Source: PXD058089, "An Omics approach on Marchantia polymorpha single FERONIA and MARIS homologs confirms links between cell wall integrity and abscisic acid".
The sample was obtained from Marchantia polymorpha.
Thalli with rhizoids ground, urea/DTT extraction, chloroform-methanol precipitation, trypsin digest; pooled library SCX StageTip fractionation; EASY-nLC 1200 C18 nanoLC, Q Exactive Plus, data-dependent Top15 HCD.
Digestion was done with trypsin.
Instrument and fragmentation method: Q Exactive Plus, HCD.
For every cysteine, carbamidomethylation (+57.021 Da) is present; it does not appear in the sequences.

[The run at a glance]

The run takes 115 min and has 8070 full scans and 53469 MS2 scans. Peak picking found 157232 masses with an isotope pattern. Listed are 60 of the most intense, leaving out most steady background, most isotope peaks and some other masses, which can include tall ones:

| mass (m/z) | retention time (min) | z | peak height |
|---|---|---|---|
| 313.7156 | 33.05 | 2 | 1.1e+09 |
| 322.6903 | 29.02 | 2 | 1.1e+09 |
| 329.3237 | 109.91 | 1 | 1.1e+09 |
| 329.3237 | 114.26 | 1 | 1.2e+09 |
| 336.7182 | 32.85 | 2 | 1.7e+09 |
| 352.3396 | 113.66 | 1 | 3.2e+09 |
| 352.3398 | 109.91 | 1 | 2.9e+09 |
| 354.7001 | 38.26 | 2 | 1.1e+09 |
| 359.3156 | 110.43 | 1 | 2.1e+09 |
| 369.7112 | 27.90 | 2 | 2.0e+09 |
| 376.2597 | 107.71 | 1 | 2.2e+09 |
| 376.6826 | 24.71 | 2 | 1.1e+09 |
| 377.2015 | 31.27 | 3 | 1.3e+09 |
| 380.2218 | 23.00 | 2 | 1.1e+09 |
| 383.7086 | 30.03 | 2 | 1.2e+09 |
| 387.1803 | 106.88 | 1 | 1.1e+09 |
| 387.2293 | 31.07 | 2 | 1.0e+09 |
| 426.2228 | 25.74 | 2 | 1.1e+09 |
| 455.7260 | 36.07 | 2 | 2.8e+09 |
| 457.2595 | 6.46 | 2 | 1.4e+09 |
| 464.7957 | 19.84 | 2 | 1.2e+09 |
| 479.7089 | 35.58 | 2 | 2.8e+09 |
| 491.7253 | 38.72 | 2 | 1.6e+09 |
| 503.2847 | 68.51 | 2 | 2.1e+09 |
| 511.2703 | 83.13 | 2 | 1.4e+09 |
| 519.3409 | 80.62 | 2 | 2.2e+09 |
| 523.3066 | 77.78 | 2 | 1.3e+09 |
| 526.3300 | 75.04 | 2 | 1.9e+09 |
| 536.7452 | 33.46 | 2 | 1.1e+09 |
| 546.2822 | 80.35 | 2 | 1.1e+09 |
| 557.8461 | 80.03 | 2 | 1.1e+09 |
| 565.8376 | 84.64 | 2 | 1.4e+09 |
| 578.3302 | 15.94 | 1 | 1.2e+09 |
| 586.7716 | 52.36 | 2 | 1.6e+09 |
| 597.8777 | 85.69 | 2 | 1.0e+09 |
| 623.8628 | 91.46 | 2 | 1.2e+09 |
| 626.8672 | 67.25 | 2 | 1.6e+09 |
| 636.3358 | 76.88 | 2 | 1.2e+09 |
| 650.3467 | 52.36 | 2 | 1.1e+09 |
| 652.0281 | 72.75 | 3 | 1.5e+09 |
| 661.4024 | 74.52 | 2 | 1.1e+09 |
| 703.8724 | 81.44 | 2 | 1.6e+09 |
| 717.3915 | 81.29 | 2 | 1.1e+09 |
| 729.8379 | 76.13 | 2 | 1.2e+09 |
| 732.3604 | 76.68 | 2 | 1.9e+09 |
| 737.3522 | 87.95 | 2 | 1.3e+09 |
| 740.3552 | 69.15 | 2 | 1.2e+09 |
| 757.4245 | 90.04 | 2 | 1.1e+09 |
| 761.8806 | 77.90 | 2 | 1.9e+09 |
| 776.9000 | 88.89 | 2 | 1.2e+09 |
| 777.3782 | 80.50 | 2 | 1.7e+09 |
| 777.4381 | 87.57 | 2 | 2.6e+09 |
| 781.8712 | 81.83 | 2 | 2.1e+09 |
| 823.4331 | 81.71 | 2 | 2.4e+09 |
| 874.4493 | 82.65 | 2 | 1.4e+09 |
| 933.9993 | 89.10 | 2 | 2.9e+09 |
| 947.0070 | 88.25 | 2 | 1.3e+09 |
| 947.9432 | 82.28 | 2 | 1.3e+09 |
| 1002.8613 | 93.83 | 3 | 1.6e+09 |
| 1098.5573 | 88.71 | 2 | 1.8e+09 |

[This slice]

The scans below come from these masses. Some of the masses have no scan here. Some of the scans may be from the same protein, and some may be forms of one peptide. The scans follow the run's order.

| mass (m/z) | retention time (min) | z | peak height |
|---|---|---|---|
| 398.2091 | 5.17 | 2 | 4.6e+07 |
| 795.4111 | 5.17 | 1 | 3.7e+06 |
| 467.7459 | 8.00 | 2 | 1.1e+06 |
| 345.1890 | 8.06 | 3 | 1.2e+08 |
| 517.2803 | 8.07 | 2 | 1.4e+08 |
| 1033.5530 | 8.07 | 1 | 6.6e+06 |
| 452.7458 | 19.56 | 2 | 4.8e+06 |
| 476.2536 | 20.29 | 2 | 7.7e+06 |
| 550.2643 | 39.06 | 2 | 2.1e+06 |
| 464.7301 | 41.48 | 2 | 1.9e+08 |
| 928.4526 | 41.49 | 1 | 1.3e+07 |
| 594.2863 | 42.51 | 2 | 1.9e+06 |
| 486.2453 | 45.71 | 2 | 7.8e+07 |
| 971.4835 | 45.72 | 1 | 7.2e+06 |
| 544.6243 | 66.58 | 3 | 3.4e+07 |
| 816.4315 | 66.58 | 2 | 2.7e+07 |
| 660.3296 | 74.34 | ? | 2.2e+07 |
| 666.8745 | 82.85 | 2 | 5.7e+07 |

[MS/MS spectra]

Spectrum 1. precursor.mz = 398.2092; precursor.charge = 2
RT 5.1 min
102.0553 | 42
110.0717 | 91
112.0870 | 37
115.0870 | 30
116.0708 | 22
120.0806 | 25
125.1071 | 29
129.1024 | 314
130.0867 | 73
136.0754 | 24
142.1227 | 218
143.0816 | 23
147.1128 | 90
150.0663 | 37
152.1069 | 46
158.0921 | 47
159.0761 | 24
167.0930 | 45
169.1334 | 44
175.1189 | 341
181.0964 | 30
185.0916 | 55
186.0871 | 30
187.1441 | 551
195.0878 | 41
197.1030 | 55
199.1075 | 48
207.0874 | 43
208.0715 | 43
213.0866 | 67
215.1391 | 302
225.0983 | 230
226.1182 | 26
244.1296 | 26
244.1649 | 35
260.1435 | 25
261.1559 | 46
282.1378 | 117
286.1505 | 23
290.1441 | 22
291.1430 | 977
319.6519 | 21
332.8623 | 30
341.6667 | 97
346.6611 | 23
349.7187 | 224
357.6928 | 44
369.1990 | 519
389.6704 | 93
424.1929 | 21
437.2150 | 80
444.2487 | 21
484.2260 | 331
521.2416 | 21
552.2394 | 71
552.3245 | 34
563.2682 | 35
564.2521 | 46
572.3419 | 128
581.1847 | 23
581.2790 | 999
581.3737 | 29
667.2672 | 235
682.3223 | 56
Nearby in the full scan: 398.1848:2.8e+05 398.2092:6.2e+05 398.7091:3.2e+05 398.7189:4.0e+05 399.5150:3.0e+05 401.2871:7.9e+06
Fragment matches:
ion	m/z
y1	175.1189
y3	369.1990
y4	484.2260
y5	581.2790
y5++	291.1430
y6	682.3223
y6++	341.6667
b2	215.1391
y1-NH3	158.0921
y5-H2O	563.2682
y5-NH3	564.2521
y5-H2O++	282.1378
a2	187.1441
internal-GH-CO	167.0930
internal-TP-H2O	181.0964
internal-PD-CO	185.0916
internal-GH	195.0878
internal-TP	199.1075
internal-PD	213.0866
immonium H	110.0717
immonium R-NH3	112.0870
Interpretation: ITPDGHR (prob. 0.99)

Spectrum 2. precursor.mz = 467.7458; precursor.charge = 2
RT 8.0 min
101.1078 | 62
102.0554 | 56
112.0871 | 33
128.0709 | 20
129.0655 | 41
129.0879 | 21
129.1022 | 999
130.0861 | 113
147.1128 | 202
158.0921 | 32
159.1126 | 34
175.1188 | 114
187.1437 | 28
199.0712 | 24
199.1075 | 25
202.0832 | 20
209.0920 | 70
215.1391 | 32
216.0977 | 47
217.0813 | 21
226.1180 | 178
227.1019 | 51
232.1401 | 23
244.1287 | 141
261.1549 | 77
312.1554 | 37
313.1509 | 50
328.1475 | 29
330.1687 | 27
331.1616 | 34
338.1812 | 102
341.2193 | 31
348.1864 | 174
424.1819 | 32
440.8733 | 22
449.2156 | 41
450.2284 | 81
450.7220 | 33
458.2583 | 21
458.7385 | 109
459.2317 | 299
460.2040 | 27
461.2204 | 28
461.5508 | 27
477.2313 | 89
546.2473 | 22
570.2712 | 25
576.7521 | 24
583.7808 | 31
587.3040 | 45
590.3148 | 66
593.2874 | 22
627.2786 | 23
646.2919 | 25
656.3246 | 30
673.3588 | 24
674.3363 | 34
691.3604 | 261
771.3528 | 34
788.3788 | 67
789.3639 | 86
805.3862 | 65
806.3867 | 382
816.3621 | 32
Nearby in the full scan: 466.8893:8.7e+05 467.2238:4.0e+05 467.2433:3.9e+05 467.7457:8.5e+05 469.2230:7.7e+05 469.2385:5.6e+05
Fragment matches:
ion	m/z
y1	147.1128
y2	261.1549
y3	348.1864
y4	477.2313
y5	590.3148
y6	691.3604
y7	806.3867
b2	244.1287
b4	458.2583
b5	587.3040
b6	674.3363
b7	788.3788
y1-H2O	129.1022
y1-NH3	130.0861
y3-NH3	331.1616
y4-NH3	460.2040
y6-H2O	673.3588
y7-NH3	789.3639
b2-H2O	226.1180
b2-NH3	227.1019
b3-NH3	328.1475
b5-NH3	570.2712
b6-H2O	656.3246
b7-NH3	771.3528
a1	101.1078
prec-H2O++	458.7385
prec-NH3++	459.2317
internal-TL-CO	187.1437
internal-DT-H2O	199.0712
internal-SN	202.0832
internal-TL	215.1391
internal-DT	217.0813
immonium E	102.0554
Interpretation: KDTLESNK (prob. 0.99)

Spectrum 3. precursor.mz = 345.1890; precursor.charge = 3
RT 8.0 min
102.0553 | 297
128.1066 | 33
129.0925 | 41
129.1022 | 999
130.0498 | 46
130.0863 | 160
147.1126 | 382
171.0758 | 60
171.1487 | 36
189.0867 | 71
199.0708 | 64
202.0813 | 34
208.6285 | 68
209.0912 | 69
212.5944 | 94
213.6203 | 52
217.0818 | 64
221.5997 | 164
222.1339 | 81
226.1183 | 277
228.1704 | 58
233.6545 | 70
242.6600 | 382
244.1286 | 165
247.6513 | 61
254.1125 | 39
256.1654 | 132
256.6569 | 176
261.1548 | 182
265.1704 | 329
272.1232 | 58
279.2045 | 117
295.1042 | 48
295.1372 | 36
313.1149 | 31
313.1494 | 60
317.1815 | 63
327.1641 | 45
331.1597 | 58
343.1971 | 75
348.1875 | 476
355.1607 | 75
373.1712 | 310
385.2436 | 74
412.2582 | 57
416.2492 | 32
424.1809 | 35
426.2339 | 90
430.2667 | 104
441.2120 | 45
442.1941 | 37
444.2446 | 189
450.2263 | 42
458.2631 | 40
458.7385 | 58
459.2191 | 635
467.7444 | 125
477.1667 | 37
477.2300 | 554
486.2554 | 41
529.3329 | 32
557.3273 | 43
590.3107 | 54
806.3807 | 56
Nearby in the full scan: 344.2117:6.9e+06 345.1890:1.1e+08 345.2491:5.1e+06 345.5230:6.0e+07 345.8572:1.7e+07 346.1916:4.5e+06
Relative to scan 2, the neutral mass is about 99.07 Da heavier. Recurring here: that scan's y1, y2, y3, y4, y5 and y7. Moved by the same mass: scan 2's b2 to 343.1971 (b3 here), b4 to 557.3273 (b5 here).
Fragment matches:
ion	m/z
y1	147.1126
y2	261.1548
y3	348.1875
y4	477.2300
y5	590.3107
y7	806.3807
y8++	467.7444
b2	228.1704
b3	343.1971
b4	444.2446
b5	557.3273
y1-H2O	129.1022
y1-NH3	130.0863
y2-NH3	244.1286
y3-NH3	331.1597
y4-H2O	459.2191
y8-H2O++	458.7385
b4-H2O	426.2339
b4-H2O++	213.6203
a4	416.2492
a5	529.3329
internal-DT-CO	189.0867
internal-DT-H2O	199.0708
internal-SN	202.0813
internal-DT	217.0818
internal-KDTL	458.2631
immonium E	102.0553
Interpretation: VKDTLESNK (prob. 0.99)

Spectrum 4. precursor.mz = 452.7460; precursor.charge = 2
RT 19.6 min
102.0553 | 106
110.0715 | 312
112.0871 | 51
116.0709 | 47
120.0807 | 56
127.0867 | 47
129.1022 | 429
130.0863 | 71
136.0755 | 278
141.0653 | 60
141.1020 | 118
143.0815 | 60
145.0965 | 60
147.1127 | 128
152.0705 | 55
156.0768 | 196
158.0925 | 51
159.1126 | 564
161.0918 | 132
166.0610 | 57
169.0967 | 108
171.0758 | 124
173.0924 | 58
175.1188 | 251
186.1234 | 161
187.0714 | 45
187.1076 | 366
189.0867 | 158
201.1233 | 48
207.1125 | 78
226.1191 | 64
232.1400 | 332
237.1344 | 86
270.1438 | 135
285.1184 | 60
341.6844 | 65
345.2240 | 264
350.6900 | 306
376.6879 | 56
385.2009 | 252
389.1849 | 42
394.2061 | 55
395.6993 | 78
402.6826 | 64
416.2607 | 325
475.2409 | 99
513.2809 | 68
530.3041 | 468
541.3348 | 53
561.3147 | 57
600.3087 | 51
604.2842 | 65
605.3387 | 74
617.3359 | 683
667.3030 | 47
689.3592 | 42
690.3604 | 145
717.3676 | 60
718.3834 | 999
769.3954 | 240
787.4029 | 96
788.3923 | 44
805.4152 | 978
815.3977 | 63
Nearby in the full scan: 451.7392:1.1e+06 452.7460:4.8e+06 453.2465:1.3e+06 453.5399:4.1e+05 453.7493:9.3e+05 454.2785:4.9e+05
Fragment matches:
ion	m/z
y1	175.1188
y2	232.1400
y3	345.2240
y4	416.2607
y5	530.3041
y6	617.3359
y7	718.3834
y8	805.4152
b2	187.1076
y1-NH3	158.0925
y5-NH3	513.2809
y6-NH3	600.3087
y7-H2O++	350.6900
y8-H2O	787.4029
y8-NH3	788.3923
y8-H2O++	394.2061
b2-H2O	169.0967
b3-H2O	270.1438
a2	159.1126
internal-ST-CO	161.0918
internal-ST-H2O	171.0758
internal-ST	189.0867
immonium R-NH3	112.0871
Interpretation: VSTSNAIGR (prob. 0.99)

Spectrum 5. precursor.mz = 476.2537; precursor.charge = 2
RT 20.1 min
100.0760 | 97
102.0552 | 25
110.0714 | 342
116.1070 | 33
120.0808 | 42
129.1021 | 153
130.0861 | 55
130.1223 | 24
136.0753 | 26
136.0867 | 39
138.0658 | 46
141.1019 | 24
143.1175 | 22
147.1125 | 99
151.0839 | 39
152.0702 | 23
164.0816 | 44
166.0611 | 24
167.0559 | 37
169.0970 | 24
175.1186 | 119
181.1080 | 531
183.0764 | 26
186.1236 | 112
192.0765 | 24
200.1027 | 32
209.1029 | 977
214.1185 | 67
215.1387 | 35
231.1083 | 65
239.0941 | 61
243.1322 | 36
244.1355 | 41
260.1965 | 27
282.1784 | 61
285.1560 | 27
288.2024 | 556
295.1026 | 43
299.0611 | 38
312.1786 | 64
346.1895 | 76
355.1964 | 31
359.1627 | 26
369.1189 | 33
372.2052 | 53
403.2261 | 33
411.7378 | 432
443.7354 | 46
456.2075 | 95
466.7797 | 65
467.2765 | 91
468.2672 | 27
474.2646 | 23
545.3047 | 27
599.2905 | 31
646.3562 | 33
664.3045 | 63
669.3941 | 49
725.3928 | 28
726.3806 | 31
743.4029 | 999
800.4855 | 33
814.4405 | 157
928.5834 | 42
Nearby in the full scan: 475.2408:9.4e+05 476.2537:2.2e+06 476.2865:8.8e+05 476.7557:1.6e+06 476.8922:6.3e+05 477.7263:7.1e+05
Fragment matches:
ion	m/z
y1	175.1186
y2	288.2024
y3	403.2261
y4	474.2646
y5	545.3047
y6	646.3562
y7	743.4029
y7++	372.2052
y8	814.4405
b2	209.1029
b7	664.3045
y7-H2O	725.3928
y7-NH3	726.3806
a2	181.1080
internal-AP-CO	141.1019
internal-AP	169.0970
internal-PTAAD	456.2075
immonium H	110.0714
Interpretation: HAPTAADLR (prob. 0.99)

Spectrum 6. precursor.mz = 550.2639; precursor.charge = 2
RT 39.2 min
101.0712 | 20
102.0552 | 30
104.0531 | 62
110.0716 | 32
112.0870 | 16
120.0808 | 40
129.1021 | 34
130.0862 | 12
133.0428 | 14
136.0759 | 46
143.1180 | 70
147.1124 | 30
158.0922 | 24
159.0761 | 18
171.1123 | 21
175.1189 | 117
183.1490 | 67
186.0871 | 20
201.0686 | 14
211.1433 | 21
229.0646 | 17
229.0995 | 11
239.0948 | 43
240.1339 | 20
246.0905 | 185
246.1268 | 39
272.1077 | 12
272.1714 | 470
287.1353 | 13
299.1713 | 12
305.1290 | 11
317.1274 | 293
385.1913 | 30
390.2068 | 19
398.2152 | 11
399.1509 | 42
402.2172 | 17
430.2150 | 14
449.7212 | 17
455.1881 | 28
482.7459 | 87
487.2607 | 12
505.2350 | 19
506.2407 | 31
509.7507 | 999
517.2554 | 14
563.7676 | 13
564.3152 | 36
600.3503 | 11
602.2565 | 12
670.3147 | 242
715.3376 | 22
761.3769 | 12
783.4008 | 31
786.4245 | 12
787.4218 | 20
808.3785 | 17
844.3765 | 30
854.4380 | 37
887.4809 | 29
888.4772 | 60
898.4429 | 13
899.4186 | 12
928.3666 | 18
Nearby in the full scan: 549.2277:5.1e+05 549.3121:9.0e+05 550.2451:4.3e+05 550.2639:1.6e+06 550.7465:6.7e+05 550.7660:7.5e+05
Fragment matches:
ion	m/z
y1	175.1189
y2	272.1714
y5++	287.1353
y6	670.3147
y7	783.4008
y8	854.4380
b2	246.0905
b3	317.1274
b4	430.2150
y1-NH3	158.0922
b2-NH3	229.0646
a4	402.2172
internal-NAL	299.1713
internal-PADD	399.1509
immonium M	104.0531
immonium R-NH3	112.0870
Interpretation: MNALPADDPR (prob. 0.99)

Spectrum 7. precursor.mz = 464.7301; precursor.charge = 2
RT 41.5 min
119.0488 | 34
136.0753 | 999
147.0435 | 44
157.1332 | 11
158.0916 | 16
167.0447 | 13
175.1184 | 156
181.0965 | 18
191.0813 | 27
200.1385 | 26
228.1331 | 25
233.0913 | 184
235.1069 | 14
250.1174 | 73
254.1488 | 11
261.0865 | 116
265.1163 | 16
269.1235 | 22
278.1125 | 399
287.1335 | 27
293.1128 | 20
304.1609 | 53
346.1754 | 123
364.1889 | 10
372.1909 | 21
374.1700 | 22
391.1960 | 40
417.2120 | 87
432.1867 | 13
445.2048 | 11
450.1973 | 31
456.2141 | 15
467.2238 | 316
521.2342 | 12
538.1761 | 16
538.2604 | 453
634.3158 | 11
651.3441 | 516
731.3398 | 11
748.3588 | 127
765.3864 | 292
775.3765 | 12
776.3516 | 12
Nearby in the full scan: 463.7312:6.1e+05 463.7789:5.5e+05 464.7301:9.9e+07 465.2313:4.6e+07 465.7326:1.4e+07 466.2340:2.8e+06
Fragment matches:
ion	m/z
y1	175.1184
y2	304.1609
y3	467.2238
y4	538.2604
y5	651.3441
y6	765.3864
b2	278.1125
b3	391.1960
y1-NH3	158.0916
y2-NH3	287.1335
y3-NH3	450.1973
y4-NH3	521.2342
y5-NH3	634.3158
y6-NH3	748.3588
b2-NH3	261.0865
b3-NH3	374.1700
b4-NH3	445.2048
a2	250.1174
prec-NH3++	456.2141
internal-NL-CO	200.1385
internal-NL	228.1331
internal-AY	235.1069
internal-YE-CO	265.1163
internal-YE	293.1128
immonium Y	136.0753
Interpretation: YNLAYER (prob. 0.99)

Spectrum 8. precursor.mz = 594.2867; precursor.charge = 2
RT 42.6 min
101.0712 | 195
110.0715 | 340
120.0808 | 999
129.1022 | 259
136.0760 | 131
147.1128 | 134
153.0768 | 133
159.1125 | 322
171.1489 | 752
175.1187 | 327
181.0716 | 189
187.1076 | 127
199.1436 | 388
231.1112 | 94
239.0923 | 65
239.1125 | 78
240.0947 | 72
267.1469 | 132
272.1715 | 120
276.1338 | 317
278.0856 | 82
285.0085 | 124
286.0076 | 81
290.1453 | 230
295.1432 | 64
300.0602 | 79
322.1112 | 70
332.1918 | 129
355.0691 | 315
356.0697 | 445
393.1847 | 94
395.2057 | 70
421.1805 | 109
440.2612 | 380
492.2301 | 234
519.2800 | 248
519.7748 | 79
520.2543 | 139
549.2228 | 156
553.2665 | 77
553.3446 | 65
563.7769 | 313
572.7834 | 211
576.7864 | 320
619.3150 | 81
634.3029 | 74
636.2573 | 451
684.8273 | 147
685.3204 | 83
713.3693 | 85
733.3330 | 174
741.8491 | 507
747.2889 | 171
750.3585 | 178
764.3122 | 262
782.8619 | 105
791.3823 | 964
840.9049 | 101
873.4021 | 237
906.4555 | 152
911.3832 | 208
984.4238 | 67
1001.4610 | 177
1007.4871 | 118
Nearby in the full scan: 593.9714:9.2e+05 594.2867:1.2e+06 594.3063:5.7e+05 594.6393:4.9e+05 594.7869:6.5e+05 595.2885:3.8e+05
Fragment matches:
ion	m/z
y1	175.1187
y2	272.1715
y4	440.2612
y5	553.3446
y6	713.3693
y7	873.4021
y8	1001.4610
b2	187.1076
a2	159.1125
immonium Q	101.0712
Interpretation: SVQCCLPAPR (prob. 0.90)
Probable second peptide in the scan: GAFFQSGSDDR [z=2] - b3 276.1338, y2 290.1453, y5 549.2228, y6 636.2573, y7 764.3122, y8 911.3832

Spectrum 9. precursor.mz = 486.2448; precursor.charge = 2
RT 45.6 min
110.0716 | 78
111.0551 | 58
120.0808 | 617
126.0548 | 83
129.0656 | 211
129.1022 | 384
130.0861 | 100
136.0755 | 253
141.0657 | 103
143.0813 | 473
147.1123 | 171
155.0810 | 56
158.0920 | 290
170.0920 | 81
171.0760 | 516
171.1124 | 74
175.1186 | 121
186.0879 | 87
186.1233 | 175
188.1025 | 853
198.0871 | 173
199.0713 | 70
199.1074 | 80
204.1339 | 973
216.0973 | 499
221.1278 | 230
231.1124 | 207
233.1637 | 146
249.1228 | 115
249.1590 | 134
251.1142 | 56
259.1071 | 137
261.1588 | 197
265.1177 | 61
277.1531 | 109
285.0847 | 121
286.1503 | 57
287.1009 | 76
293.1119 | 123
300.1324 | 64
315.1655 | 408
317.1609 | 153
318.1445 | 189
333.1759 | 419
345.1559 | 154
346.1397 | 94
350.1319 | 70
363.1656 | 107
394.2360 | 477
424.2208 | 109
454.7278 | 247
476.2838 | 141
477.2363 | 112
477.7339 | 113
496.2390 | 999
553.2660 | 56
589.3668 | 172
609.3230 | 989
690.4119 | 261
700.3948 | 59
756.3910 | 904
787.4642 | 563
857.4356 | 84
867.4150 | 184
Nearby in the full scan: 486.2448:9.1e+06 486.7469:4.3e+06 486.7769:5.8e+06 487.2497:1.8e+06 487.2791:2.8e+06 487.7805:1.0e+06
Fragment matches:
ion	m/z
y1	147.1123
y2	204.1339
y3	333.1759
y4	496.2390
y5	609.3230
y6	756.3910
y7	857.4356
b2	216.0973
b3	363.1656
y1-H2O	129.1022
y1-NH3	130.0861
y2-H2O	186.1233
y3-H2O	315.1655
b2-H2O	198.0871
b2-NH3	199.0713
b3-H2O	345.1559
b3-NH3	346.1397
a2	188.1025
prec-H2O++	477.2363
prec-NH3++	477.7339
internal-TF-CO	221.1278
internal-TF-H2O	231.1124
internal-FL-CO	233.1637
internal-TF	249.1228
internal-LY-CO	249.1590
internal-FL	261.1588
internal-YE-CO	265.1177
internal-LY	277.1531
internal-YE	293.1119
internal-YEG	350.1319
internal-FLY	424.2208
internal-FLYE	553.2660
immonium F	120.0808
immonium Y	136.0755
Interpretation: NTFLYEGK (prob. 0.99)
Probable second peptide in the scan: NAPTLTSIR [z=2] - y1 175.1186, b2 186.0879, y4 476.2838, y5 589.3668, y6 690.4119, y7 787.4642

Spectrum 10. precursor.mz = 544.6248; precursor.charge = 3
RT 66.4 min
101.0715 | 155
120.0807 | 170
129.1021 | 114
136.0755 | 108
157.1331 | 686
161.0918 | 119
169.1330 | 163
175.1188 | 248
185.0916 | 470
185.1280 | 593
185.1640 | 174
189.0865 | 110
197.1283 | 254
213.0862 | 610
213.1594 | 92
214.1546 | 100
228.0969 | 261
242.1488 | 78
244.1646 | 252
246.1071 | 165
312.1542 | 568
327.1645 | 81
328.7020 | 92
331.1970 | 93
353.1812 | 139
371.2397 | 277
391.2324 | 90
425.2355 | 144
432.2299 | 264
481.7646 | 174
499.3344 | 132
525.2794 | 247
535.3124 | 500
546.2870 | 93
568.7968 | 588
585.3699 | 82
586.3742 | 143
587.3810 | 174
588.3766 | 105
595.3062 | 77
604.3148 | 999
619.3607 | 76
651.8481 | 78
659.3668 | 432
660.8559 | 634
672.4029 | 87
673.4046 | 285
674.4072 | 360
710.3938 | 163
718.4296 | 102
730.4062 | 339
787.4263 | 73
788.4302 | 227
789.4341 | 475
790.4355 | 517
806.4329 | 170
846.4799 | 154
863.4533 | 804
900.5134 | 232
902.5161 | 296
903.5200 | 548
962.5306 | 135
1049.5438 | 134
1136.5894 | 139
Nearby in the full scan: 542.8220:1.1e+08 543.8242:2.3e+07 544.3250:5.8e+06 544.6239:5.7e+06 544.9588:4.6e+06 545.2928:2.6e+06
Fragment matches:
ion	m/z
y1	175.1188
y3	371.2397
y4	499.3344
y5	659.3668
y6	806.4329
y7	863.4533
y7++	432.2299
y8	962.5306
y8++	481.7646
y9	1049.5438
y9++	525.2794
y10	1136.5894
y10++	568.7968
y11++	604.3148
y12++	660.8559
y13++	710.3938
b2	213.0862
b3	312.1542
b4	425.2355
y11-H2O++	595.3062
y12-H2O++	651.8481
a2	185.0916
internal-LA-CO	157.1331
internal-PV-CO	169.1330
internal-LA	185.1280
internal-VL-CO	185.1640
internal-PV	197.1283
internal-VL	213.1594
internal-ASS-H2O	228.0969
internal-ASS	246.1071
immonium F	120.0807
Interpretation: DPVLASSVGFCKPVR (prob. 0.99)

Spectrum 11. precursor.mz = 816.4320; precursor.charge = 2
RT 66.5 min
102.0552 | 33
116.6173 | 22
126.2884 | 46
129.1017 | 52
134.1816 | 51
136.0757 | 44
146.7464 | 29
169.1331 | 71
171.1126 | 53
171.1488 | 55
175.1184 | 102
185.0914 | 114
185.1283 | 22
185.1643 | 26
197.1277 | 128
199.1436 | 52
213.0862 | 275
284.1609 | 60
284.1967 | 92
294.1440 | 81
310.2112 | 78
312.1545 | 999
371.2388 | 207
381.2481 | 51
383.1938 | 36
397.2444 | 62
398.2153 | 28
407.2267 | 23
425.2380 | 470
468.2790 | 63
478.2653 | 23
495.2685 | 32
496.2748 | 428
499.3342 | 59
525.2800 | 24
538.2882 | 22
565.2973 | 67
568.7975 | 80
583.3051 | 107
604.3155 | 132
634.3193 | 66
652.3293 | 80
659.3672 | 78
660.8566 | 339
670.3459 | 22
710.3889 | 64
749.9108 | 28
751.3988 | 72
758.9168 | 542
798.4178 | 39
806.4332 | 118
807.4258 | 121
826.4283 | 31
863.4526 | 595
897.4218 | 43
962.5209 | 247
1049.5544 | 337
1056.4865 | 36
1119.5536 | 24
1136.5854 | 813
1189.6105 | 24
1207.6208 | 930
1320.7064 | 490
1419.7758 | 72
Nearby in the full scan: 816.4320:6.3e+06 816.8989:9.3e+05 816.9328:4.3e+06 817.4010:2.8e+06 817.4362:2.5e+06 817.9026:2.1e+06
The same neutral mass as scan 10, in a different charge state and at about the same time. Recurring here: that scan's y8, y9, y9++, y10, y10++, y11++, y12++ and y13++.
Fragment matches:
ion	m/z
y1	175.1184
y3	371.2388
y4	499.3342
y5	659.3672
y6	806.4332
y7	863.4526
y8	962.5209
y9	1049.5544
y9++	525.2800
y10	1136.5854
y10++	568.7975
y11	1207.6208
y11++	604.3155
y12	1320.7064
y12++	660.8566
y13	1419.7758
y13++	710.3889
y14++	758.9168
b2	213.0862
b3	312.1545
b4	425.2380
b5	496.2748
b6	583.3051
b9	826.4283
y10-NH3	1119.5536
y11-H2O	1189.6105
y14-H2O++	749.9108
b3-H2O	294.1440
b4-H2O	407.2267
b5-H2O	478.2653
b6-H2O	565.2973
b7-H2O	652.3293
b8-H2O	751.3988
a2	185.0914
a3	284.1609
a4	397.2444
a5	468.2790
prec-H2O++	807.4258
internal-PV-CO	169.1331
internal-LA	185.1283
internal-PV	197.1277
internal-VLA	284.1967
internal-PVL	310.2112
internal-PVLA	381.2481
Interpretation: DPVLASSVGFCKPVR (prob. 0.99)

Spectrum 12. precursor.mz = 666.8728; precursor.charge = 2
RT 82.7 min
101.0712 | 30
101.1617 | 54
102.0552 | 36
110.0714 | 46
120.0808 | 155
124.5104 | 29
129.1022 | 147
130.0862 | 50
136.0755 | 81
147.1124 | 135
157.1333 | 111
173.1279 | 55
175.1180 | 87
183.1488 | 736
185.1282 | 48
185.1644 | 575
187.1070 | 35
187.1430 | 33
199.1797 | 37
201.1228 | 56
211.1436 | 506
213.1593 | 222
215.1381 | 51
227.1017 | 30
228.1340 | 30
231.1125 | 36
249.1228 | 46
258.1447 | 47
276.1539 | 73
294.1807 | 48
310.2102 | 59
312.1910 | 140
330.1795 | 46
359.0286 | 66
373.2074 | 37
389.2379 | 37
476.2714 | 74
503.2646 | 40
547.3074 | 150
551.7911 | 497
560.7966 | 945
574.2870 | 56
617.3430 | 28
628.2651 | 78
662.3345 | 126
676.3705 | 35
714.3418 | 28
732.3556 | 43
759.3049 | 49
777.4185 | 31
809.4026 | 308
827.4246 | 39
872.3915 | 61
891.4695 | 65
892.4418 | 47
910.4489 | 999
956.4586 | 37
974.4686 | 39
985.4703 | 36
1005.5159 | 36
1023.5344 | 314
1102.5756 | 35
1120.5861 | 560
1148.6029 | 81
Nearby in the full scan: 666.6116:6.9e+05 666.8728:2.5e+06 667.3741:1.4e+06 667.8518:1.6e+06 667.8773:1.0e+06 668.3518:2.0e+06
Fragment matches:
ion	m/z
y1	147.1124
y2	276.1539
y3	389.2379
y4	476.2714
y5	547.3074
y6	662.3345
y7	809.4026
y8	910.4489
y9	1023.5344
y10	1120.5861
y10++	560.7966
y11++	617.3430
b2	213.1593
b3	310.2102
y1-H2O	129.1022
y1-NH3	130.0862
y2-H2O	258.1447
y8-H2O	892.4418
y9-H2O	1005.5159
y9-H2O++	503.2646
y10-H2O	1102.5756
y10-H2O++	551.7911
a2	185.1644
internal-SL-CO	173.1279
internal-LP-CO	183.1488
internal-LT-CO	187.1430
internal-SL	201.1228
internal-LP	211.1436
internal-LT	215.1381
internal-TF-H2O	231.1125
internal-TF	249.1228
internal-PLT-H2O	294.1807
internal-PLT	312.1910
internal-PLTFD	574.2870
immonium E	102.0552
immonium F	120.0808
Interpretation: VLPLTFDASLEK (prob. 0.99)

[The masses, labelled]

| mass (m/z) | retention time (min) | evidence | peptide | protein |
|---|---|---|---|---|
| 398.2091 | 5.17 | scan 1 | ITPDGHR | Tyrosinase copper-binding domain-containing protein (A0AAF6BKR9) |
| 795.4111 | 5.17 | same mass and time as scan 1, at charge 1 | ITPDGHR | Tyrosinase copper-binding domain-containing protein (A0AAF6BKR9) |
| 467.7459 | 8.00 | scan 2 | KDTLESNK | Tyrosinase copper-binding domain-containing protein (A0AAF6BKR9) |
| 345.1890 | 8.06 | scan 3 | VKDTLESNK | Tyrosinase copper-binding domain-containing protein (A0AAF6BKR9) |
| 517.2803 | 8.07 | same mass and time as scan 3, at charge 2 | VKDTLESNK | Tyrosinase copper-binding domain-containing protein (A0AAF6BKR9) |
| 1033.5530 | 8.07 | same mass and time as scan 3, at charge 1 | VKDTLESNK | Tyrosinase copper-binding domain-containing protein (A0AAF6BKR9) |
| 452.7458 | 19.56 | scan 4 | VSTSNAIGR | Tyrosinase copper-binding domain-containing protein (A0AAF6BKR9) |
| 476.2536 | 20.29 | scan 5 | HAPTAADLR | Tyrosinase copper-binding domain-containing protein (A0AAF6BKR9) |
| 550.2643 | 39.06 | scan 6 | MNALPADDPR | Tyrosinase copper-binding domain-containing protein (A0AAF6BKR9) |
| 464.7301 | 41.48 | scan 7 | YNLAYER | Tyrosinase copper-binding domain-containing protein (A0AAF6BKR9) |
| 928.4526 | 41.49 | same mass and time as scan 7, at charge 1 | YNLAYER | Tyrosinase copper-binding domain-containing protein (A0AAF6BKR9) |
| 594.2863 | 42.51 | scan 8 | SVQCCLPAPR | Tyrosinase copper-binding domain-containing protein (A0AAF6BKR9) |
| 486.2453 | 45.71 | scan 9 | NTFLYEGK | Tyrosinase copper-binding domain-containing protein (A0AAF6BKR9) |
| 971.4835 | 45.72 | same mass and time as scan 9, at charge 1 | NTFLYEGK | Tyrosinase copper-binding domain-containing protein (A0AAF6BKR9) |
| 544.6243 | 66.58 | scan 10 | DPVLASSVGFCKPVR | Tyrosinase copper-binding domain-containing protein (A0AAF6BKR9) |
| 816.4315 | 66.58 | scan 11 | DPVLASSVGFCKPVR | Tyrosinase copper-binding domain-containing protein (A0AAF6BKR9) |
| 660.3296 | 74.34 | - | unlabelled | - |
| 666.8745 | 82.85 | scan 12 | VLPLTFDASLEK | Tyrosinase copper-binding domain-containing protein (A0AAF6BKR9) |

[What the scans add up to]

- Scans 1, 2, 3, 4, 5, 6, 7, 8, 9, 10, 11 and 12: 11 peptides of Tyrosinase copper-binding domain-containing protein (Mp_5g21450, A0AAF6BKR9). These scans cover residues 71-85, 96-105, 138-154, 263-270, 281-292, 406-412, 441-449, 483-491 and 501-509 of its 643 residues.